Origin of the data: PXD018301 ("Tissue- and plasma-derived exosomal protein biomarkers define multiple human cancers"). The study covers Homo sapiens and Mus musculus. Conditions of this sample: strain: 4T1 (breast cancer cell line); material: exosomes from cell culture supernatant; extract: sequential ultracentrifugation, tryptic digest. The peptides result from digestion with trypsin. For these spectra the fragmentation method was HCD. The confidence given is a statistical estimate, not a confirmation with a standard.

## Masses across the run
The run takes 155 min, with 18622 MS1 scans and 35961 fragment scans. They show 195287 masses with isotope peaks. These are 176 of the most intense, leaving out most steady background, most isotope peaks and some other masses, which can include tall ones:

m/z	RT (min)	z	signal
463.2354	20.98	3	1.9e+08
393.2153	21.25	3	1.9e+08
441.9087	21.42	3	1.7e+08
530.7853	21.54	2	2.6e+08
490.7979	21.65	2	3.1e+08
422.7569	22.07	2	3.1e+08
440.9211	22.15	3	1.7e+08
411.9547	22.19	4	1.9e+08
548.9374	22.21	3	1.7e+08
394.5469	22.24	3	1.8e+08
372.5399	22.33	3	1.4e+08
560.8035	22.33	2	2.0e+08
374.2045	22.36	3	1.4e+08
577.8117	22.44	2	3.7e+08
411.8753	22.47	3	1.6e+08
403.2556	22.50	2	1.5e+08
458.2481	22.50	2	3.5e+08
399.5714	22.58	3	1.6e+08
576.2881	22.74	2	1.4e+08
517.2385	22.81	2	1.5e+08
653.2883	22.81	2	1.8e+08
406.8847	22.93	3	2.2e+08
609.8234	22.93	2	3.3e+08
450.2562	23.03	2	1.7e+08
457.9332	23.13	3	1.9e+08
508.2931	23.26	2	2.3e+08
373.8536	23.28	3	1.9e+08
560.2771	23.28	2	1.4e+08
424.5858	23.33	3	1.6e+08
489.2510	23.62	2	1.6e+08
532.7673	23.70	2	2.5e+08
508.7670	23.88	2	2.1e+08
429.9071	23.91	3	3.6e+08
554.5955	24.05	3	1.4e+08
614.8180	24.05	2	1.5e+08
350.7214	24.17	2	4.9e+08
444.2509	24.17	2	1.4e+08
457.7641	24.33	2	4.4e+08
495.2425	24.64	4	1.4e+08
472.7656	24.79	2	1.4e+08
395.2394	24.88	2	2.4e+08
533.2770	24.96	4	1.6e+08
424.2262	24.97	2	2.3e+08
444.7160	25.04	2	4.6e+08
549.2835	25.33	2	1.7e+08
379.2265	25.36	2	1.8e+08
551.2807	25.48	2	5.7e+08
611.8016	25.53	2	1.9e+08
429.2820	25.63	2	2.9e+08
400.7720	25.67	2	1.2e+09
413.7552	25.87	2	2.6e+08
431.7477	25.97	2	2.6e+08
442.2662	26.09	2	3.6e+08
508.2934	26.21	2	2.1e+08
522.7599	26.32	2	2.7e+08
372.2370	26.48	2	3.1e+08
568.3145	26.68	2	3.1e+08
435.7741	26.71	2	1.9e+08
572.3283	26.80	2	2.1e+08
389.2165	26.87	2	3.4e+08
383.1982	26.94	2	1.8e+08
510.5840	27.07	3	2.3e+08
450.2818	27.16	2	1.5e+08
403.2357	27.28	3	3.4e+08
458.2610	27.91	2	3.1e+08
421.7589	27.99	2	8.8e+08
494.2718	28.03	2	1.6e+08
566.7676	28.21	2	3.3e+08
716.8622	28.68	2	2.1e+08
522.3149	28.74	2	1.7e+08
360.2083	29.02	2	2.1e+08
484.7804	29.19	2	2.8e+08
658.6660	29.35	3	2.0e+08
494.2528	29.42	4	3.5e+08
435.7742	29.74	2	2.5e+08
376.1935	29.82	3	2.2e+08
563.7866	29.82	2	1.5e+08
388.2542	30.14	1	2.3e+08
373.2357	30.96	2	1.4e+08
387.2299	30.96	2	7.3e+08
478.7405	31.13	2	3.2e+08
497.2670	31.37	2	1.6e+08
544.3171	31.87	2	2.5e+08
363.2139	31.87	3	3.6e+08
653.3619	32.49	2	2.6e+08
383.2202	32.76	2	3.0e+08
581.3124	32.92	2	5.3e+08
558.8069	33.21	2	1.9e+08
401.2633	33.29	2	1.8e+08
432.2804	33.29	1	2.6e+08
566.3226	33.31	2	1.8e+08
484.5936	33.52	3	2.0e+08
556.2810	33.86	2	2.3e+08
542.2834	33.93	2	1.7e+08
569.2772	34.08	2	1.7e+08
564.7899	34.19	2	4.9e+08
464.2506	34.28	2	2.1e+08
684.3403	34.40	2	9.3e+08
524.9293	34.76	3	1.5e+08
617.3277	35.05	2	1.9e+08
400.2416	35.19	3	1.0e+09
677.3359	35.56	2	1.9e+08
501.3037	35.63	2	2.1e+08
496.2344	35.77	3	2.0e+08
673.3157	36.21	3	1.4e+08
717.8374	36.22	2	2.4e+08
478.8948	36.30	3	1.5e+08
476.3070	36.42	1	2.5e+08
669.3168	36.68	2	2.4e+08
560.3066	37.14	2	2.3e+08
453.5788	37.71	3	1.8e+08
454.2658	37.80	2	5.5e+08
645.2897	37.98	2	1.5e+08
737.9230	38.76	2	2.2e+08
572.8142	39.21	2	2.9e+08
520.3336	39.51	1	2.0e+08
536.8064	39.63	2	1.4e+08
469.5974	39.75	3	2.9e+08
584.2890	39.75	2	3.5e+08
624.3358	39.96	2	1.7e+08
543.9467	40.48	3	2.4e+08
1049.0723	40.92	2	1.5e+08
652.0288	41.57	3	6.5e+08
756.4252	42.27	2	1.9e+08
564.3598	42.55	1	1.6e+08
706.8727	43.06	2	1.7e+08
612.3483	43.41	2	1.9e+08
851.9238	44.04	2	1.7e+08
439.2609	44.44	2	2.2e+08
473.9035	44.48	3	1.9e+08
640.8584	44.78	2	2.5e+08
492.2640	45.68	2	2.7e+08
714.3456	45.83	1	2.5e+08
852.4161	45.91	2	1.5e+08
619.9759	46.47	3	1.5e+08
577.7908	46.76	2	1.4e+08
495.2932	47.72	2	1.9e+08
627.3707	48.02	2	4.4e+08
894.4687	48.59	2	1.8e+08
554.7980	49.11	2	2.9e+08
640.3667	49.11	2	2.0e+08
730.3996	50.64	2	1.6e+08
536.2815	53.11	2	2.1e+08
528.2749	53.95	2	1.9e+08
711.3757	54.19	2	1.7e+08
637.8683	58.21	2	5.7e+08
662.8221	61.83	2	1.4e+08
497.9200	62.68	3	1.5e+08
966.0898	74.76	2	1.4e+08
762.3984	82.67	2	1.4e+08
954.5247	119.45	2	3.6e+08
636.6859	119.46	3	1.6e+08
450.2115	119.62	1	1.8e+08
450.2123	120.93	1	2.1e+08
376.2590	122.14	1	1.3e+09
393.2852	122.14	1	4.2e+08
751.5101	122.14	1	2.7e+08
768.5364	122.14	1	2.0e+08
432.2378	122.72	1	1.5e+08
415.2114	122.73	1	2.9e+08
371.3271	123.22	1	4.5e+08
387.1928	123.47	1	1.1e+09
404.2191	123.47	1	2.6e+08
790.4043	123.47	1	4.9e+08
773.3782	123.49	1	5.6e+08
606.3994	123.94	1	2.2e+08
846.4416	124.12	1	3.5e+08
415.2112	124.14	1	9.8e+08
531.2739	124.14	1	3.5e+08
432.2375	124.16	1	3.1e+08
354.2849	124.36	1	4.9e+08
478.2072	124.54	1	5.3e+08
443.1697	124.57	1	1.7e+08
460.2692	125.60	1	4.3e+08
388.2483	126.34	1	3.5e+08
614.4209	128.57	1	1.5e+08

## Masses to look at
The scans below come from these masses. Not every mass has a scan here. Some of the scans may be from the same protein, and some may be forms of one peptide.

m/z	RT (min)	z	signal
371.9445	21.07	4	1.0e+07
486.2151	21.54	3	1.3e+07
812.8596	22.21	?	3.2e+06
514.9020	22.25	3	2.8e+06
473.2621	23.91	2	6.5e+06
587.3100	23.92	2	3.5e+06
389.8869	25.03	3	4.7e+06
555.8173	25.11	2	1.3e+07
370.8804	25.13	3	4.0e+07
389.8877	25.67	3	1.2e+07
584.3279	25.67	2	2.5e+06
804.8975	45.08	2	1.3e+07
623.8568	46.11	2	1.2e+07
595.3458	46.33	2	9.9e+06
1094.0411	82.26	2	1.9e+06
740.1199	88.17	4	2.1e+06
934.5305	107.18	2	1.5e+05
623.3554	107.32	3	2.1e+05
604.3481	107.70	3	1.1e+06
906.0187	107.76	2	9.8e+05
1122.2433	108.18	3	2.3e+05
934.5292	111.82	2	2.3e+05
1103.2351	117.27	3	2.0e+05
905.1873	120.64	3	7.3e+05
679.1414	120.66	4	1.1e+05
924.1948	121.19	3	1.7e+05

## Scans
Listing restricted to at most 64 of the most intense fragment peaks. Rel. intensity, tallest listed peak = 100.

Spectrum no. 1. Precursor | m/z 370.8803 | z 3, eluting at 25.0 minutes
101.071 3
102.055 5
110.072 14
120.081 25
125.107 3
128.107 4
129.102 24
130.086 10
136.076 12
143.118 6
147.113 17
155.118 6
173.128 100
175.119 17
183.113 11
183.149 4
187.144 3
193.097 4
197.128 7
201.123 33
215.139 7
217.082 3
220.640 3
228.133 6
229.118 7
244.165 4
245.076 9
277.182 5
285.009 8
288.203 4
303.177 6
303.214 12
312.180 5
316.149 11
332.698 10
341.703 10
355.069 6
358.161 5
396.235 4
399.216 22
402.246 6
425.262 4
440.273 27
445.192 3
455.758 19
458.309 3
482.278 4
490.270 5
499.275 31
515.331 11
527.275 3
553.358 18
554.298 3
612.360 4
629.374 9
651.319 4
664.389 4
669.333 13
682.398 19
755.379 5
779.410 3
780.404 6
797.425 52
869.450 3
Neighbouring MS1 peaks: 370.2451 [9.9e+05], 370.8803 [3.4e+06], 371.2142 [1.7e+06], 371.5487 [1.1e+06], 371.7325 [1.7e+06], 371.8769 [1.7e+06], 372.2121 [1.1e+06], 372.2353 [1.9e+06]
Fragment assignments:
147.113	y1
303.214	y2
440.273	y3
220.640	y3(2+)
553.358	y4
277.182	y4(2+)
682.398	y5
341.703	y5(2+)
797.425	y6
399.216	y6(2+)
455.758	y7(2+)
499.275	y8(2+)
201.123	b2
129.102	y1-H2O
130.086	y1-NH3
664.389	y5-H2O
332.698	y5-H2O(2+)
779.410	y6-H2O
780.404	y6-NH3
490.270	y8-H2O(2+)
183.113	b2-H2O
173.128	a2
217.082	internal DE-CO
229.118	internal LD
245.076	internal DE
316.149	internal SLD
358.161	internal LDE
445.192	internal SLDE
102.055	imm. E
110.072	imm. H
Suggested sequence: LSLDELHRK
Assignment confidence: 99%
Source protein: Sodium/potassium-transporting ATPase subunit alpha-1 (Atp1a1, Q8VDN2)

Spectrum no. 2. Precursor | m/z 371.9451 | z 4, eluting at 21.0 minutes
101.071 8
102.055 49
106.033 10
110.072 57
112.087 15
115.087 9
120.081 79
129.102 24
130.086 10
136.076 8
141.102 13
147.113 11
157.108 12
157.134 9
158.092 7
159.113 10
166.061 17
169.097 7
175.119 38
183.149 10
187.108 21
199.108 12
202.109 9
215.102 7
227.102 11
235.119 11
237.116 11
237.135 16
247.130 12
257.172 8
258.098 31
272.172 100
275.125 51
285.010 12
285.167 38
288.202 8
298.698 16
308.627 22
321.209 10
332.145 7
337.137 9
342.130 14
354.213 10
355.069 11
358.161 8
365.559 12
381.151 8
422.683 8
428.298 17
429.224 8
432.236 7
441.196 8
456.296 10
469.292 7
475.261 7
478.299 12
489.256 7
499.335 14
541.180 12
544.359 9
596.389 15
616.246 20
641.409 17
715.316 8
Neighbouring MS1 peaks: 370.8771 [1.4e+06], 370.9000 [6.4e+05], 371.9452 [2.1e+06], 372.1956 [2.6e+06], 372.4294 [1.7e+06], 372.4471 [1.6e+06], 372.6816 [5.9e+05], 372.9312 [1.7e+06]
Fragment assignments: -
Suggested sequence: none found

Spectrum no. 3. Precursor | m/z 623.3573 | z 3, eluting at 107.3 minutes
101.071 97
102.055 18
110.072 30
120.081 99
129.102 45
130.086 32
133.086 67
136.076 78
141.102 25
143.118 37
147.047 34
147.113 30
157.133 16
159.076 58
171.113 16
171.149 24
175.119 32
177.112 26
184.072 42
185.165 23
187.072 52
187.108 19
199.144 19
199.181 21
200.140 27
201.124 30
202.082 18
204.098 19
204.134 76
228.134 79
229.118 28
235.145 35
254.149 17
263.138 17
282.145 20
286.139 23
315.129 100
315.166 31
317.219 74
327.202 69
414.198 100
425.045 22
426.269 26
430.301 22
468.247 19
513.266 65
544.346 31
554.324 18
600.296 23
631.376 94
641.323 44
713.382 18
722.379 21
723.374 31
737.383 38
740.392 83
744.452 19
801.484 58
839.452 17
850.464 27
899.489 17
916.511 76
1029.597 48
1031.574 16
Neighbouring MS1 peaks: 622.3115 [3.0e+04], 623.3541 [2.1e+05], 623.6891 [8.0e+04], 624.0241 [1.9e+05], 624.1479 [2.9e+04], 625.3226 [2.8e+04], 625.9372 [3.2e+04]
Fragment assignments: -
Suggested sequence: unknown

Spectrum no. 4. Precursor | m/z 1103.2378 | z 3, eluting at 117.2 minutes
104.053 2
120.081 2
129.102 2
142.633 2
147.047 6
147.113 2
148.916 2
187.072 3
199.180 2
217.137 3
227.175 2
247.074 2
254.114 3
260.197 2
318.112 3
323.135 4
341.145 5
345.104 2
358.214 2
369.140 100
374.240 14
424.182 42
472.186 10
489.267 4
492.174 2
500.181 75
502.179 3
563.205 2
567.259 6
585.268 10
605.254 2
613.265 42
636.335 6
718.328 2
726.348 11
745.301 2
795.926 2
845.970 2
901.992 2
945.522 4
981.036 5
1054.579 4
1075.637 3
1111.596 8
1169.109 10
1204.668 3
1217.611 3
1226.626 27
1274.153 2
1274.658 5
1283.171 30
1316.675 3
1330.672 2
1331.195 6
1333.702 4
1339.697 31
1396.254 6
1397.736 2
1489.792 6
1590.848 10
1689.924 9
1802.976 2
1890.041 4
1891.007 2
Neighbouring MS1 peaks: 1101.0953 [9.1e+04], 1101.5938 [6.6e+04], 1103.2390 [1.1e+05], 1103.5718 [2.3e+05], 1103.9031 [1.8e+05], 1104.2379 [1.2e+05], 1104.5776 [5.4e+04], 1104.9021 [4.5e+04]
Fragment assignments:
147.113	y1
260.197	y2
374.240	y3
489.267	y4
636.335	y5
1075.637	y9
1204.668	y10
1333.702	y11
1489.792	y13
1590.848	y14
795.926	y14(2+)
1689.924	y15
1802.976	y16
901.992	y16(2+)
1890.041	y17
945.522	y17(2+)
981.036	y18(2+)
1054.579	y19(2+)
1111.596	y20(2+)
1169.109	y21(2+)
1226.626	y22(2+)
1283.171	y23(2+)
1339.697	y24(2+)
1396.254	y25(2+)
129.102	y1-H2O
1316.675	y11-NH3
1217.611	y22-H2O(2+)
1274.153	y23-H2O(2+)
1274.658	y23-NH3(2+)
1331.195	y24-NH3(2+)
254.114	b3-NH3
369.140	b4-NH3
500.181	b5-NH3
613.265	b6-NH3
726.348	b7-NH3
187.072	internal AD
199.180	internal IL-CO
227.175	internal IL
247.074	internal DM
318.112	internal ADM
345.104	internal DDN
358.214	internal MIL
492.174	internal DDNF
104.053	imm. M
120.081	imm. F
Suggested sequence: QAADMILLDDNFASIVTGVEEGRLIFDNLK
Assignment confidence: 99%
Source protein: Sodium/potassium-transporting ATPase subunit alpha-1 (Atp1a1, Q8VDN2) (or a close relative)

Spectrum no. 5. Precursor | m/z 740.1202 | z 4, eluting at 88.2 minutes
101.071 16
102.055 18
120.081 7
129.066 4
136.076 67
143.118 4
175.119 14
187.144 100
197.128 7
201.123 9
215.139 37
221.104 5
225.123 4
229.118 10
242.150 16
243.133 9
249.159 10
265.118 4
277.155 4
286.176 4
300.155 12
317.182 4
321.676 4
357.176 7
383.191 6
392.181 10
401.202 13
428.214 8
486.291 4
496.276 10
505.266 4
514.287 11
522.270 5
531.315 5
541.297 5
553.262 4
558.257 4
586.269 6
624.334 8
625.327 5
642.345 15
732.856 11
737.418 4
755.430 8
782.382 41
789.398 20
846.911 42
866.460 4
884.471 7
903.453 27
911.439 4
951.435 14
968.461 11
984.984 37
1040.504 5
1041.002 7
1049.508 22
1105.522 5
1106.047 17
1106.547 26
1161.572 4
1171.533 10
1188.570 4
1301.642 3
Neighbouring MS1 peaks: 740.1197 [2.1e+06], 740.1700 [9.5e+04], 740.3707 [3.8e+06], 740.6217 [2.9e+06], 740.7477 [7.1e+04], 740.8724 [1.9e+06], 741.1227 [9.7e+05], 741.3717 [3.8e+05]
Fragment assignments: -
Suggested sequence: none found

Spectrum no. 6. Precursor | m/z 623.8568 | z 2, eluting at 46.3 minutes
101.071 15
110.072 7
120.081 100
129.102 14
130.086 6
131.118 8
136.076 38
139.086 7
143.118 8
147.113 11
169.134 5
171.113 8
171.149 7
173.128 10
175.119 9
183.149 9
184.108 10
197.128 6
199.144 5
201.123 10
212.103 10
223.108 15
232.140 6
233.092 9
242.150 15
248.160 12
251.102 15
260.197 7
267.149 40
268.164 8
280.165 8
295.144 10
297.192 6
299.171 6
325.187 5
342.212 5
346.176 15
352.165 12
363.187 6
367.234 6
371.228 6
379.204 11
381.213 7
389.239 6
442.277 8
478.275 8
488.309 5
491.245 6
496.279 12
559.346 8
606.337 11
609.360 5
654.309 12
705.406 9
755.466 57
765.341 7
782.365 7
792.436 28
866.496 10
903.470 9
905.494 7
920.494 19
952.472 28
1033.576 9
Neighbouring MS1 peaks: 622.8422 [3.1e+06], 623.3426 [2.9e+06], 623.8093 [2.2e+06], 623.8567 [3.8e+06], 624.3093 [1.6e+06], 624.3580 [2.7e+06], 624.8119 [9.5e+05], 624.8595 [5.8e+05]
Fragment assignments: -
Suggested sequence: unknown

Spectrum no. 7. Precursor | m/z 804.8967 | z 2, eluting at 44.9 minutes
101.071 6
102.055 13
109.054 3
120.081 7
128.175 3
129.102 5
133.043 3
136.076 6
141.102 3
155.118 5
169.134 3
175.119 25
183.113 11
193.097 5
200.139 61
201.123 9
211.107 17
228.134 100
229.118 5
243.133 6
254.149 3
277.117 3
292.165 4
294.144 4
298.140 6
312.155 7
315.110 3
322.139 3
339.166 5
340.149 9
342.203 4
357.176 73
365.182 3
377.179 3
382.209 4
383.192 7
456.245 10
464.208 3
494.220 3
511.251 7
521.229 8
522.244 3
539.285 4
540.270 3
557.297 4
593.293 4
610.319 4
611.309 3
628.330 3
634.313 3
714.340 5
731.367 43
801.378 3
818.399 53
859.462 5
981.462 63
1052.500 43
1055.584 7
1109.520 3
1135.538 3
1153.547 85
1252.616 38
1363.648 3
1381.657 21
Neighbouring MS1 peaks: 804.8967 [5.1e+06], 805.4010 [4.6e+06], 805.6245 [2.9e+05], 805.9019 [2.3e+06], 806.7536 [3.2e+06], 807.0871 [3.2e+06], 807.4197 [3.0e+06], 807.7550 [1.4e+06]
Fragment assignments:
175.119	y1
377.179	y3
464.208	y4
521.229	y5
634.313	y6
731.367	y7
818.399	y8
981.462	y9
1052.500	y10
1153.547	y11
1252.616	y12
1381.657	y13
228.134	b2
357.176	b3
456.245	b4
557.297	b5
628.330	b6
714.340	y7-NH3
801.378	y8-NH3
1135.538	y11-H2O
1363.648	y13-H2O
339.166	b3-H2O
539.285	b5-H2O
610.319	b6-H2O
200.139	a2
183.113	internal VT-H2O
201.123	internal VT
211.107	internal EV-H2O
229.118	internal EV
243.133	internal LE
322.139	internal AYS
342.203	internal LEV
102.055	imm. E
136.076	imm. Y
Suggested sequence: (cam)-GLEVTAYSPLGSSDR
Assignment confidence: 55%
Source protein: Aldo-keto reductase family 1 member A1 (Akr1a1, Q9JII6), if the peptide is right

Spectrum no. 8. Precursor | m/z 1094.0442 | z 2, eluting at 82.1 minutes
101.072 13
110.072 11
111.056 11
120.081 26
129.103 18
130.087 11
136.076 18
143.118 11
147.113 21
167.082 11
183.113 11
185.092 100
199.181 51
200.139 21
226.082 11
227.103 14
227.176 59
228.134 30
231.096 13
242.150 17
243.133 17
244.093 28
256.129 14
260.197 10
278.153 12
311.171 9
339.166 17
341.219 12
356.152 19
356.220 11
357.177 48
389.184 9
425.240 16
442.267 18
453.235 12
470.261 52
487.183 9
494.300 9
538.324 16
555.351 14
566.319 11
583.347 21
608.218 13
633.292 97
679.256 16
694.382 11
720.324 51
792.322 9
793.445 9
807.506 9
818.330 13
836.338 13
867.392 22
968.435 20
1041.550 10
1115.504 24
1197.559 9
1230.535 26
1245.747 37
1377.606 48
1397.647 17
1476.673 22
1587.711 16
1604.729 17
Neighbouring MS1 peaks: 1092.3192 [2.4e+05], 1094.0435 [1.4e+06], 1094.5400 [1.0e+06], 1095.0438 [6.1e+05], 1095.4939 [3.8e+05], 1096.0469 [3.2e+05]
Fragment assignments:
147.113	y1
278.153	y2
633.292	y5
720.324	y6
867.392	y7
968.435	y8
1115.504	y9
1230.535	y10
1377.606	y11
1476.673	y12
1604.729	y13
227.176	b2
356.220	b3
470.261	b4
583.347	b5
129.103	y1-H2O
130.087	y1-NH3
389.184	y3-H2O
1587.711	y13-NH3
453.235	b4-NH3
566.319	b5-NH3
694.382	b6-NH3
793.445	b7-NH3
199.181	a2
442.267	a4
555.351	a5
167.082	internal SP-H2O
185.092	internal SP
200.139	internal NI-CO
227.103	internal PE
228.134	internal NI
242.150	internal IQ
243.133	internal LQ(deam)
244.093	internal Q(deam)N
341.219	internal IQV
357.177	internal LQ(deam)N
487.183	internal PEEM
101.072	imm. Q
120.081	imm. F
Suggested sequence: ILQ(deam)NIQVFDFTFSPEEMK
Assignment confidence: 90%
Close rivals: ILQN(deam)IQVFDFTFSPEEMK [10%]
The fragments leave the site open.
Source protein: Aldo-keto reductase family 1 member A1 (Akr1a1, Q9JII6)

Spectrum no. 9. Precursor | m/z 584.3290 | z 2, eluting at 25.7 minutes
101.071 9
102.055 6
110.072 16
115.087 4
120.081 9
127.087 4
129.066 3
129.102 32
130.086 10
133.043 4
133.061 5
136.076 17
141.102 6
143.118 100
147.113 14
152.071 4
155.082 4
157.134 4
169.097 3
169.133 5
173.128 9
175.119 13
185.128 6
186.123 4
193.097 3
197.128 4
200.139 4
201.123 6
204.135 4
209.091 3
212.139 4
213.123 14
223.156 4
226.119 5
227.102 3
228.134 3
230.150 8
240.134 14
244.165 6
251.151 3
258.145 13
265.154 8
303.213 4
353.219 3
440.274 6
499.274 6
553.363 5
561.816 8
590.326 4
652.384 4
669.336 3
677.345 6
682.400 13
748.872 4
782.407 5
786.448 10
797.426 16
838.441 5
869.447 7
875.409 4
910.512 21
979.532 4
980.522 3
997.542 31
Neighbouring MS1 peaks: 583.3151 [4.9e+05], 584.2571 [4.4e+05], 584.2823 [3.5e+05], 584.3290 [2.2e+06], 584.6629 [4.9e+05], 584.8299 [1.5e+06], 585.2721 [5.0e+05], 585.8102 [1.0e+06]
Compared with scan 1, this peptide measures about 57.02 Da heavier. Shared peaks include scan 1's y1, y2, y3, y4, y5, y6 and y8(2+). Moved by the same mass: scan 1's b2 to 258.145.
Fragment assignments:
147.113	y1
303.213	y2
440.274	y3
553.363	y4
682.400	y5
797.426	y6
910.512	y7
997.542	y8
499.274	y8(2+)
258.145	b2
129.102	y1-H2O
130.086	y1-NH3
979.532	y8-H2O
980.522	y8-NH3
240.134	b2-H2O
353.219	b3-H2O
143.118	a1
230.150	a2
173.128	internal SL-CO
201.123	internal SL
223.156	internal LH-CO
251.151	internal LH
102.055	imm. E
110.072	imm. H
Suggested sequence: (cam)-LSLDELHRK
Assignment confidence: 80%
Source protein: Sodium/potassium-transporting ATPase subunit alpha-1 (Atp1a1, Q8VDN2), if the peptide is right

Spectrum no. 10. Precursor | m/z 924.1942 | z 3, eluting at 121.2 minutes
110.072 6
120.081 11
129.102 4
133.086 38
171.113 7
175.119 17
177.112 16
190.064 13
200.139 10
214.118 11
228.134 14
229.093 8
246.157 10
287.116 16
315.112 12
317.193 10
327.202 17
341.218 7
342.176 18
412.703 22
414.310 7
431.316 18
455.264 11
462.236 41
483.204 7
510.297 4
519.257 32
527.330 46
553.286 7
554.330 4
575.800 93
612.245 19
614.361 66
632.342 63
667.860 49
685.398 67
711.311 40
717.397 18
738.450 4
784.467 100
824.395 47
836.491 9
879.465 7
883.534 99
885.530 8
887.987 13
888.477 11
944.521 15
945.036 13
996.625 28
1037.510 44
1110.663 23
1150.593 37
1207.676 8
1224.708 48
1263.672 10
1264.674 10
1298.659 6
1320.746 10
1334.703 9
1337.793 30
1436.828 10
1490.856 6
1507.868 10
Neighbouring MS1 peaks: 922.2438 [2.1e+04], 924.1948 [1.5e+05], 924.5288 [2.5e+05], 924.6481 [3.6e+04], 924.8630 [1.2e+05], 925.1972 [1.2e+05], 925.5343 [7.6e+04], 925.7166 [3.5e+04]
Fragment assignments: -
Suggested sequence: not identified

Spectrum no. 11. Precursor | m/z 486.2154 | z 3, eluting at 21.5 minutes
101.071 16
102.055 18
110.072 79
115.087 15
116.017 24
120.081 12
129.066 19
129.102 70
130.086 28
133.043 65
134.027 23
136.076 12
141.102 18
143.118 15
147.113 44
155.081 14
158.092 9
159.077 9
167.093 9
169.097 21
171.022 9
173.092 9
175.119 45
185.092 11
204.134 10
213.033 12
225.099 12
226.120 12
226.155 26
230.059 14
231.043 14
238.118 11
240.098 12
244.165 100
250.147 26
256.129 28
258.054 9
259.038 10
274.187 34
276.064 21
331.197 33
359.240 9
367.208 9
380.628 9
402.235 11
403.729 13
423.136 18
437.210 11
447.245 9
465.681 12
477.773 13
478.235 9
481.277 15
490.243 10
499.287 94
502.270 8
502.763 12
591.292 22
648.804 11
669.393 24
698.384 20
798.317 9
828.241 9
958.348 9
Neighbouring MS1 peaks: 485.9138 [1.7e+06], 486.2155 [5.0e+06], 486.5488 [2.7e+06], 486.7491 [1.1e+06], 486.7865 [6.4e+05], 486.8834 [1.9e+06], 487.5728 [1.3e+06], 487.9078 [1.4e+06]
Fragment assignments: -
Suggested sequence: none found

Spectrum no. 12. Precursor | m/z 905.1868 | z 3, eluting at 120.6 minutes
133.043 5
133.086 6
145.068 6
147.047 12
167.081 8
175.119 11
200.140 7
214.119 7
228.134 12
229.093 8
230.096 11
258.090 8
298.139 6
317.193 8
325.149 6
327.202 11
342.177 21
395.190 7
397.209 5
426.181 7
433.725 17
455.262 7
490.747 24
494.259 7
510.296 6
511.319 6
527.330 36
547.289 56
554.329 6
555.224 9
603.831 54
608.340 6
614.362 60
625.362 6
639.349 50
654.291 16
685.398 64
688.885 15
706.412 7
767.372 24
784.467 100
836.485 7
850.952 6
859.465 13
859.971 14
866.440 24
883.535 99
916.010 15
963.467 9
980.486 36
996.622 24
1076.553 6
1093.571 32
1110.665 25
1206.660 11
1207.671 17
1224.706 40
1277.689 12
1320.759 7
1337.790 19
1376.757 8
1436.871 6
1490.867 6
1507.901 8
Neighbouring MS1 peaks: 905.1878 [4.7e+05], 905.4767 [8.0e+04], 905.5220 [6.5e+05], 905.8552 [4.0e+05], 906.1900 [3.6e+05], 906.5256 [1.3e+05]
Fragment assignments:
175.119	y1
317.193	y3
527.330	y5
614.362	y6
685.398	y7
784.467	y8
883.535	y9
996.622	y10
1110.665	y11
1224.706	y12
1337.790	y13
1507.901	y15
258.090	b2
426.181	b4
555.224	b5
654.291	b6
767.372	b7
866.440	b8
980.486	b9
1093.571	b10
1206.660	b11
1277.689	b12
1376.757	b13
1207.671	y12-NH3
1320.759	y13-NH3
1490.867	y15-NH3
963.467	b9-NH3
1076.553	b10-NH3
133.043	a1
230.096	a2
200.140	internal NI-CO
214.119	internal VN
228.134	internal NI
229.093	internal NN
298.139	internal PAE
327.202	internal LVN
342.177	internal LNN
395.190	internal PPAE
397.209	internal PAEV
455.262	internal LNNL
494.259	internal PPAEV
510.296	internal PAEVL
Suggested sequence: C(cam)PPAEVLVNIIAVLNNLVVASPIAAR
Assignment confidence: 85%
Close rivals: PC(cam)PAEVLVNIIAVLNNLVVASPIAAR [15%]
These differ by one swap of neighbours.
Source protein: Plakophilin-3 (Pkp3, Q9QY23)

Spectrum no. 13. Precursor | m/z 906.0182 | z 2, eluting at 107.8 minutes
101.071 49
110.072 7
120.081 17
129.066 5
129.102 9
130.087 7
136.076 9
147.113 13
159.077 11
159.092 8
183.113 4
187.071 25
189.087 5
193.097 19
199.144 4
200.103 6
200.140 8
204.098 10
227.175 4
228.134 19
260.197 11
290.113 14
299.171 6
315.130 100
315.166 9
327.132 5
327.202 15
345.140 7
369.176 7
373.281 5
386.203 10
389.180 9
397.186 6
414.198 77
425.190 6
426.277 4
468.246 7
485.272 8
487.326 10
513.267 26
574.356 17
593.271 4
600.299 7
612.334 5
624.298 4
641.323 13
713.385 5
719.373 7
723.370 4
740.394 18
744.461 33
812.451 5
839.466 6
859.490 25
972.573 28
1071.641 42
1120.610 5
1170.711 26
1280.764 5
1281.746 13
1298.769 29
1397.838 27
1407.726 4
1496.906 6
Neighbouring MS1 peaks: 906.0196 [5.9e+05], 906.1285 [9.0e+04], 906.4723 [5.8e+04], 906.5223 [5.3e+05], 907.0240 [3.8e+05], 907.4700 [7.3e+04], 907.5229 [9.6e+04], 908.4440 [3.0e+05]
Fragment assignments:
147.113	y1
260.197	y2
373.281	y3
487.326	y4
574.356	y5
744.461	y7
859.490	y8
972.573	y9
1071.641	y10
1170.711	y11
1298.769	y12
1397.838	y13
1496.906	y14
187.071	b2
315.130	b3
414.198	b4
513.267	b5
641.323	b6
740.394	b7
839.466	b8
129.102	y1-H2O
130.087	y1-NH3
1280.764	y12-H2O
1281.746	y12-NH3
624.298	b6-NH3
723.370	b7-NH3
159.077	a2
386.203	a4
485.272	a5
199.144	internal VV
200.103	internal AQ
200.140	internal QV-CO
227.175	internal IL
228.134	internal QV
299.171	internal AQV
315.166	internal LSN
327.202	internal QVV
101.071	imm. Q
Suggested sequence: DAQVVQVVLDGLSNILK
Assignment confidence: 99%
Source protein: Importin subunit alpha-3 (Kpna4, O35343)

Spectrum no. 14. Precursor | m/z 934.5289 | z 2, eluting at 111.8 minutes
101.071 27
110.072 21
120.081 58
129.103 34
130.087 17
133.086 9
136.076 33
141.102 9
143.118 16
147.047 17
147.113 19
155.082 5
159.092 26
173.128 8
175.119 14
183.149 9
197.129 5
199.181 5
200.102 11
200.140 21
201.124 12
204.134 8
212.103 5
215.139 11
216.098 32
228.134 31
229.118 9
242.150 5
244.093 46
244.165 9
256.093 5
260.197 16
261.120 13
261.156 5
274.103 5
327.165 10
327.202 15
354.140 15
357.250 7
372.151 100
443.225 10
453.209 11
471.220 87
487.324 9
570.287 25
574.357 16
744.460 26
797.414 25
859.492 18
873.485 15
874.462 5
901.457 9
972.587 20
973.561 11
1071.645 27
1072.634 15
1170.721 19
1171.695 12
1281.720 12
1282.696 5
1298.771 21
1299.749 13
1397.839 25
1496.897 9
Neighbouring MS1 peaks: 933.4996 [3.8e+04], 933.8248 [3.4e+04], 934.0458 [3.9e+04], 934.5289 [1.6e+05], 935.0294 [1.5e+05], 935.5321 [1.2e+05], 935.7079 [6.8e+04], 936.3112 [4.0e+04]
Relative to scan 13, the neutral mass is about 57.02 Da heavier. Recurring here: scan 13's y7, y8, y9, y10, y11, y12, y13 and y14. Moved by the same mass: scan 13's b2 to 244.093, b3 to 372.151, b4 to 471.220, b5 to 570.287, b7 to 797.414.
Fragment assignments:
147.113	y1
260.197	y2
487.324	y4
574.357	y5
744.460	y7
859.492	y8
972.587	y9
1071.645	y10
1170.721	y11
1298.771	y12
1397.839	y13
1496.897	y14
244.093	b2
372.151	b3
471.220	b4
570.287	b5
797.414	b7
129.103	y1-H2O
130.087	y1-NH3
354.140	b3-H2O
453.209	b4-H2O
216.098	a2
443.225	a4
173.128	internal LS-CO
200.102	internal AQ
200.140	internal QV-CO
201.124	internal LS
228.134	internal QV
229.118	internal LD
327.202	internal QVV
101.071	imm. Q
Suggested sequence: (cam)-DAQVVQVVLDGLSNILK
Assignment confidence: 65%
Close rivals: D(cam)AQVVQVVLDGLSNILK [10%]
The fragments leave the site open.
Source protein: Importin subunit alpha-3 (Kpna4, O35343), if the peptide is right

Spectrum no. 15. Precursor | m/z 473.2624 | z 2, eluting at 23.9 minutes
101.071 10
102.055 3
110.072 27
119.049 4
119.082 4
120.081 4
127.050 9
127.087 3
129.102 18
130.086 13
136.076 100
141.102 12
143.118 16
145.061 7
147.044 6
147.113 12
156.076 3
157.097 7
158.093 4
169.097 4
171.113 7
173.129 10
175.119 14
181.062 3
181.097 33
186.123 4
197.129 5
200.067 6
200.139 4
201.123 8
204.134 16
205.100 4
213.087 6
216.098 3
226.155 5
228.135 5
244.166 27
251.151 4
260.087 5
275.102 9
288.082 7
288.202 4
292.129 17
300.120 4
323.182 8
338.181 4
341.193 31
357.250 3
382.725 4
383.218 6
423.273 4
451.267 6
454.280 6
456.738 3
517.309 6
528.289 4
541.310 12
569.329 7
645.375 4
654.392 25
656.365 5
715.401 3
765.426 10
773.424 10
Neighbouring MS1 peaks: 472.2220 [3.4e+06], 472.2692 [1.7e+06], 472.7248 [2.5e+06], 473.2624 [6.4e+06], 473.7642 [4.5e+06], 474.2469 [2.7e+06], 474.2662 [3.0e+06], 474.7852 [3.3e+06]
Fragment assignments:
147.113	y1
341.193	y2
454.280	y3
541.310	y4
654.392	y5
292.129	b2
129.102	y1-H2O
130.086	y1-NH3
323.182	y2-H2O
765.426	y6-NH3
382.725	y6-H2O(2+)
383.218	y6-NH3(2+)
275.102	b2-NH3
173.129	internal LS-CO
201.123	internal LS
101.071	imm. Q
110.072	imm. H
136.076	imm. Y
Suggested sequence: YQLSIH(cam)K
Assignment confidence: 75%
Source protein: Sodium/potassium-transporting ATPase subunit alpha-1 (Atp1a1, Q8VDN2), if the peptide is right

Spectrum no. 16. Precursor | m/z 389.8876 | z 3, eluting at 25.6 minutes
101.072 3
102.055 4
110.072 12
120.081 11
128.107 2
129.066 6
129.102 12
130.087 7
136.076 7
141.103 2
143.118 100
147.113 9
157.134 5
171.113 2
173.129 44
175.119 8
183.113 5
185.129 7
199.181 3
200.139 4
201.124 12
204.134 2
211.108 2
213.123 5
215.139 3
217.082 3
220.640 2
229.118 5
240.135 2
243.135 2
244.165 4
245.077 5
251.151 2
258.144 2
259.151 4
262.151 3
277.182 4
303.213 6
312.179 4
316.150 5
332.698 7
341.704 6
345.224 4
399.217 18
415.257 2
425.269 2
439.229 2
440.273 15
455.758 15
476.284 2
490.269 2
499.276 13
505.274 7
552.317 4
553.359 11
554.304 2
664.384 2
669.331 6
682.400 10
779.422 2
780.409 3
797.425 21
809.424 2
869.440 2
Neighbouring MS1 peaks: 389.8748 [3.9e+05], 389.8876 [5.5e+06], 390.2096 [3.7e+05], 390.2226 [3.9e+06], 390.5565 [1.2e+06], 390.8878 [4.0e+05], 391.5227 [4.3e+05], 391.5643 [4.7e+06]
Against scan 1, the neutral mass is about 57.02 Da heavier. Recurring here: scan 1's y4, y4(2+), y5, y5(2+), y6, y6(2+), y7(2+) and y8(2+). Moved by the same mass: scan 1's b2 to 258.144.
Fragment assignments:
147.113	y1
303.213	y2
440.273	y3
220.640	y3(2+)
553.359	y4
277.182	y4(2+)
682.400	y5
341.704	y5(2+)
797.425	y6
399.217	y6(2+)
455.758	y7(2+)
499.276	y8(2+)
171.113	b1
258.144	b2
129.102	y1-H2O
130.087	y1-NH3
664.384	y5-H2O
332.698	y5-H2O(2+)
779.422	y6-H2O
490.269	y8-H2O(2+)
240.135	b2-H2O
143.118	a1
173.129	internal SL-CO
183.113	internal SL-H2O
201.124	internal SL
215.139	internal EL-CO
217.082	internal DE-CO
229.118	internal LD
243.135	internal EL
245.077	internal DE
251.151	internal LH
316.150	internal SLD
102.055	imm. E
110.072	imm. H
Suggested sequence: (cam)-LSLDELHRK
Assignment confidence: 90%
Source protein: Sodium/potassium-transporting ATPase subunit alpha-1 (Atp1a1, Q8VDN2)

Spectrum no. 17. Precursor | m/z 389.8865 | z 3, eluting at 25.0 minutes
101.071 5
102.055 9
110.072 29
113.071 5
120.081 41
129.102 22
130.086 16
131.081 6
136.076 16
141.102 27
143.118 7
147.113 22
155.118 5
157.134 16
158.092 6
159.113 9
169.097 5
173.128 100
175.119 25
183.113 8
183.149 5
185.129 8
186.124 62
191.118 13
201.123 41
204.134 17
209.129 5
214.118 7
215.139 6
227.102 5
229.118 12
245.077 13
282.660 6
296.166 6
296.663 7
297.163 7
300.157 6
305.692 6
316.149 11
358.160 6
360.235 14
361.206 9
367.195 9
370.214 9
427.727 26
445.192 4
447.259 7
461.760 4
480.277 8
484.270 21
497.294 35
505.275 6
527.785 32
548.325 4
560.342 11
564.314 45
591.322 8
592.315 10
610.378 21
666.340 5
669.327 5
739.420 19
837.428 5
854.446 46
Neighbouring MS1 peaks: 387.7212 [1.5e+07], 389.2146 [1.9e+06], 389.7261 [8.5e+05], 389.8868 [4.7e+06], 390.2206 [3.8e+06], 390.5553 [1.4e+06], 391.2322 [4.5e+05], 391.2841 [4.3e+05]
Fragment assignments:
147.113	y1
497.294	y3
610.378	y4
305.692	y4(2+)
739.420	y5
370.214	y5(2+)
854.446	y6
427.727	y6(2+)
484.270	y7(2+)
527.785	y8(2+)
201.123	b2
129.102	y1-H2O
130.086	y1-NH3
361.206	y5-H2O(2+)
837.428	y6-NH3
183.113	b2-H2O
173.128	a2
229.118	internal LD
245.077	internal DE
316.149	internal SLD
358.160	internal LDE
445.192	internal SLDE
102.055	imm. E
110.072	imm. H
Suggested sequence: LSLDELH(cam)RK
Assignment confidence: 45%
Close rivals: LSLDELHRK(cam) [5%]
The fragments leave the site open.
Source protein: Sodium/potassium-transporting ATPase subunit alpha-1 (Atp1a1, Q8VDN2), if the peptide is right

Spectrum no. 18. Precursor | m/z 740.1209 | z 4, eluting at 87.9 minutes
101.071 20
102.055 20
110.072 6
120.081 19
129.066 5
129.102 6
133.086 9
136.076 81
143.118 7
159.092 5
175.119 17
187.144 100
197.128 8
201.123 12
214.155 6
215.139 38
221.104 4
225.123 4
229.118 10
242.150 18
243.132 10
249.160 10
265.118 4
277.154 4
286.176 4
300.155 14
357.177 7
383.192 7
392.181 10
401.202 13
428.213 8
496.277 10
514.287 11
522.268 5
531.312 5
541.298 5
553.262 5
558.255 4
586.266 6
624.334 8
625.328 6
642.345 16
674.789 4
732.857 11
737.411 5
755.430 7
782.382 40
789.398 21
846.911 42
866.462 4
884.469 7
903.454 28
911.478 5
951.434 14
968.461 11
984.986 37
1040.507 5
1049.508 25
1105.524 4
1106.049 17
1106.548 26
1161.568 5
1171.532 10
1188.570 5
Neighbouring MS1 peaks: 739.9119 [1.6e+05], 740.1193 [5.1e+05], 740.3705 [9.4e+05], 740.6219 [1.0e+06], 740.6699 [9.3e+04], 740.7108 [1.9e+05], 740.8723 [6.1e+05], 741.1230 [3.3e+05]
Fragment assignments: -
Suggested sequence: no confident match

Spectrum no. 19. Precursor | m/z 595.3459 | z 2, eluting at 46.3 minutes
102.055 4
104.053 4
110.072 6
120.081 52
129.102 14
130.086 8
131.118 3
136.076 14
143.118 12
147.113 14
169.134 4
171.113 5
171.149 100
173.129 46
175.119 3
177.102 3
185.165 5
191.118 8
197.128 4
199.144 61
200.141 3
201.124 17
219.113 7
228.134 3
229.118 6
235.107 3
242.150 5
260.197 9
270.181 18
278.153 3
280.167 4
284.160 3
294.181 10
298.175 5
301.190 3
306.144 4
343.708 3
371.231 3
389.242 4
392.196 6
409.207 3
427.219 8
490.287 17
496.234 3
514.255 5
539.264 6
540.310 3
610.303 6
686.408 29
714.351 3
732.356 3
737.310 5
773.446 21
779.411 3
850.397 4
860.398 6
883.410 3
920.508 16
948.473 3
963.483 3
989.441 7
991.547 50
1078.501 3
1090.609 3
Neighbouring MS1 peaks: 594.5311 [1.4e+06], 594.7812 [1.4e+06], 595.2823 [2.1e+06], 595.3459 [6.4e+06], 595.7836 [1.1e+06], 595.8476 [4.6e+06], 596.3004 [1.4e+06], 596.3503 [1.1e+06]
Fragment assignments:
147.113	y1
260.197	y2
389.242	y3
490.287	y4
686.408	y6
343.708	y6(2+)
773.446	y7
920.508	y8
991.547	y9
1090.609	y10
199.144	b2
270.181	b3
129.102	y1-H2O
130.086	y1-NH3
371.231	y3-H2O
171.149	a2
143.118	internal VA-CO
169.134	internal PV-CO
171.113	internal VA
173.129	internal VT-CO
191.118	internal AF-CO
197.128	internal PV
201.124	internal VT
219.113	internal AF
235.107	internal FS
280.167	internal PVT-H2O
284.160	internal SPV
298.175	internal PVT
306.144	internal AFS
427.219	internal PVTE
102.055	imm. E
120.081	imm. F
Suggested sequence: VVAFSPVTELK
Assignment confidence: 99%
Source protein: ATP-dependent 6-phosphofructokinase, liver type (Pfkl, P12382)

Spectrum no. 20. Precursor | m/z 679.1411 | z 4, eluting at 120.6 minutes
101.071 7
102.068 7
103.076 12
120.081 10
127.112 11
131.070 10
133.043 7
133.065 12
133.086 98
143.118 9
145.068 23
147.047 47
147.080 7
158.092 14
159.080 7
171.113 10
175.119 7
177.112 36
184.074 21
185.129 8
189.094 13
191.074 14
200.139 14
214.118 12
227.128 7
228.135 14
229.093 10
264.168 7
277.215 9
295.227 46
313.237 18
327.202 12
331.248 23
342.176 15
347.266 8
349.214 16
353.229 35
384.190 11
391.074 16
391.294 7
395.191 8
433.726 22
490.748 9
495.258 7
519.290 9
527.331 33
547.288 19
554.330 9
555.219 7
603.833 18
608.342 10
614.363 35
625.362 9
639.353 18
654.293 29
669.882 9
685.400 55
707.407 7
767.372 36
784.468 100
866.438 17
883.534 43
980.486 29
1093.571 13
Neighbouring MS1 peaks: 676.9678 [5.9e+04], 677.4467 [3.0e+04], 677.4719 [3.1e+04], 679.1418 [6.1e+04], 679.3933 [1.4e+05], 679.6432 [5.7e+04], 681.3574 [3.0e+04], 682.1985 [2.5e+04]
The same neutral mass as scan 12, at another charge and at about the same time. Shared peaks include that scan's b9, b10, y1, y5, y6, y7, y8 and y9.
Fragment assignments:
175.119	y1
527.331	y5
264.168	y5(2+)
614.363	y6
685.400	y7
784.468	y8
883.534	y9
555.219	b5
654.293	b6
767.372	b7
866.438	b8
980.486	b9
1093.571	b10
158.092	y1-NH3
133.043	a1
327.202	internal LVN
342.176	internal LNN
395.191	internal PPAE
Suggested sequence: C(cam)PPAEVLVNIIAVLNNLVVASPIAAR
Assignment confidence: 90%
Source protein: Plakophilin-3 (Pkp3, Q9QY23)

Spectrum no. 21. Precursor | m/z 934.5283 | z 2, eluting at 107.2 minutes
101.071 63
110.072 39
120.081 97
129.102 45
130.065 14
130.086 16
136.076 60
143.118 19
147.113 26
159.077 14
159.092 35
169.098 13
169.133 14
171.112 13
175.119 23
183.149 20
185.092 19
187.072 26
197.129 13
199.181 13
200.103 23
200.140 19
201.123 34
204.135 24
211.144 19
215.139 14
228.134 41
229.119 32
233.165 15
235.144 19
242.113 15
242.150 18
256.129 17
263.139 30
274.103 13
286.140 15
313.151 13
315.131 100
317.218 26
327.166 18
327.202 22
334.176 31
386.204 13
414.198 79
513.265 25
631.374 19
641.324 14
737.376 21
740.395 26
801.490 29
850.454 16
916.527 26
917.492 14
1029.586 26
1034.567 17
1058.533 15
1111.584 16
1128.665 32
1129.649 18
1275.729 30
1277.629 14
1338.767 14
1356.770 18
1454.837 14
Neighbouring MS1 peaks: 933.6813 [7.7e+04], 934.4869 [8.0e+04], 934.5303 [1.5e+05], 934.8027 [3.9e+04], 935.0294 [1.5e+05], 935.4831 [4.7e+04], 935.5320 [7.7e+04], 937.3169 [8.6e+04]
Fragment assignments: -
Suggested sequence: unassigned

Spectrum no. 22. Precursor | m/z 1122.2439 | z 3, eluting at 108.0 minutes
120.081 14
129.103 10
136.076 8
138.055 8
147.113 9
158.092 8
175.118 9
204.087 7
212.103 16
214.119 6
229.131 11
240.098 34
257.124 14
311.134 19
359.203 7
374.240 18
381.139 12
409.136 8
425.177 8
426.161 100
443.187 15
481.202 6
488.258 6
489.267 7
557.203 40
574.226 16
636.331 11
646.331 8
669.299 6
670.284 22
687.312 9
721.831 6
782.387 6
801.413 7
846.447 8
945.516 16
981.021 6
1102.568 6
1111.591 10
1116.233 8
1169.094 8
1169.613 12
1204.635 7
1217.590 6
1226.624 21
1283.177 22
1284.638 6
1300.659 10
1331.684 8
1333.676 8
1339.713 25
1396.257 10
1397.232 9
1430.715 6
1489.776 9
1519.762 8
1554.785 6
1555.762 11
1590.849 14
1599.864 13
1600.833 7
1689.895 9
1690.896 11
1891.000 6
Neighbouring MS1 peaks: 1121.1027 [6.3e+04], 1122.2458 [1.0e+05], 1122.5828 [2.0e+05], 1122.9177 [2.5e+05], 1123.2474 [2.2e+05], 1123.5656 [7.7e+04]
Fragment assignments: -
Suggested sequence: unidentified

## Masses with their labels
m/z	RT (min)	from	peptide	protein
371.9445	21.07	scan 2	unlabelled	-
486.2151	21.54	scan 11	unlabelled	-
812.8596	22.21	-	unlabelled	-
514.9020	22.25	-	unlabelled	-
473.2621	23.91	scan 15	YQLSIH(cam)K (uncertain)	Atp1a1, if the peptide is right
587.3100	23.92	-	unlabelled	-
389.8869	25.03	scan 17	LSLDELH(cam)RK (only a guess)	Atp1a1, if the peptide is right
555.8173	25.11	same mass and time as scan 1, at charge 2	LSLDELHRK	Atp1a1
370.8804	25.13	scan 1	LSLDELHRK	Atp1a1
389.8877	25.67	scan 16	(cam)-LSLDELHRK	Atp1a1
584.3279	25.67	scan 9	(cam)-LSLDELHRK (uncertain)	Atp1a1, if the peptide is right
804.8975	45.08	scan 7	(cam)-GLEVTAYSPLGSSDR (uncertain)	Akr1a1, if the peptide is right
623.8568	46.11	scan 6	unlabelled	-
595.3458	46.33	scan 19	VVAFSPVTELK	Pfkl
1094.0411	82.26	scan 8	ILQ(deam)NIQVFDFTFSPEEMK (site uncertain)	Akr1a1
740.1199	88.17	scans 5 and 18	unlabelled	-
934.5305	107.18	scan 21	unlabelled	-
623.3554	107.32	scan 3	unlabelled	-
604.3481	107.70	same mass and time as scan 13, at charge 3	DAQVVQVVLDGLSNILK	Kpna4
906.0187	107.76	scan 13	DAQVVQVVLDGLSNILK	Kpna4
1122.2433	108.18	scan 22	unlabelled	-
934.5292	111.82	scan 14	(cam)-DAQVVQVVLDGLSNILK (uncertain)	Kpna4, if the peptide is right
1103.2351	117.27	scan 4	QAADMILLDDNFASIVTGVEEGRLIFDNLK	Atp1a1 (or a close relative)
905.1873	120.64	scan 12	C(cam)PPAEVLVNIIAVLNNLVVASPIAAR	Pkp3
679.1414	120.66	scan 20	C(cam)PPAEVLVNIIAVLNNLVVASPIAAR	Pkp3
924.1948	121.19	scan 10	unlabelled	-

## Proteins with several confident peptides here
- Scans 1, 4 and 16: 2 peptides of Sodium/potassium-transporting ATPase subunit alpha-1 (Atp1a1, Q8VDN2). These scans cover residues 46-54 and 744-773 of its 1023 residues. 1 of the peptides could also come from a close relative. Scans 9, 15 and 17 may belong here too.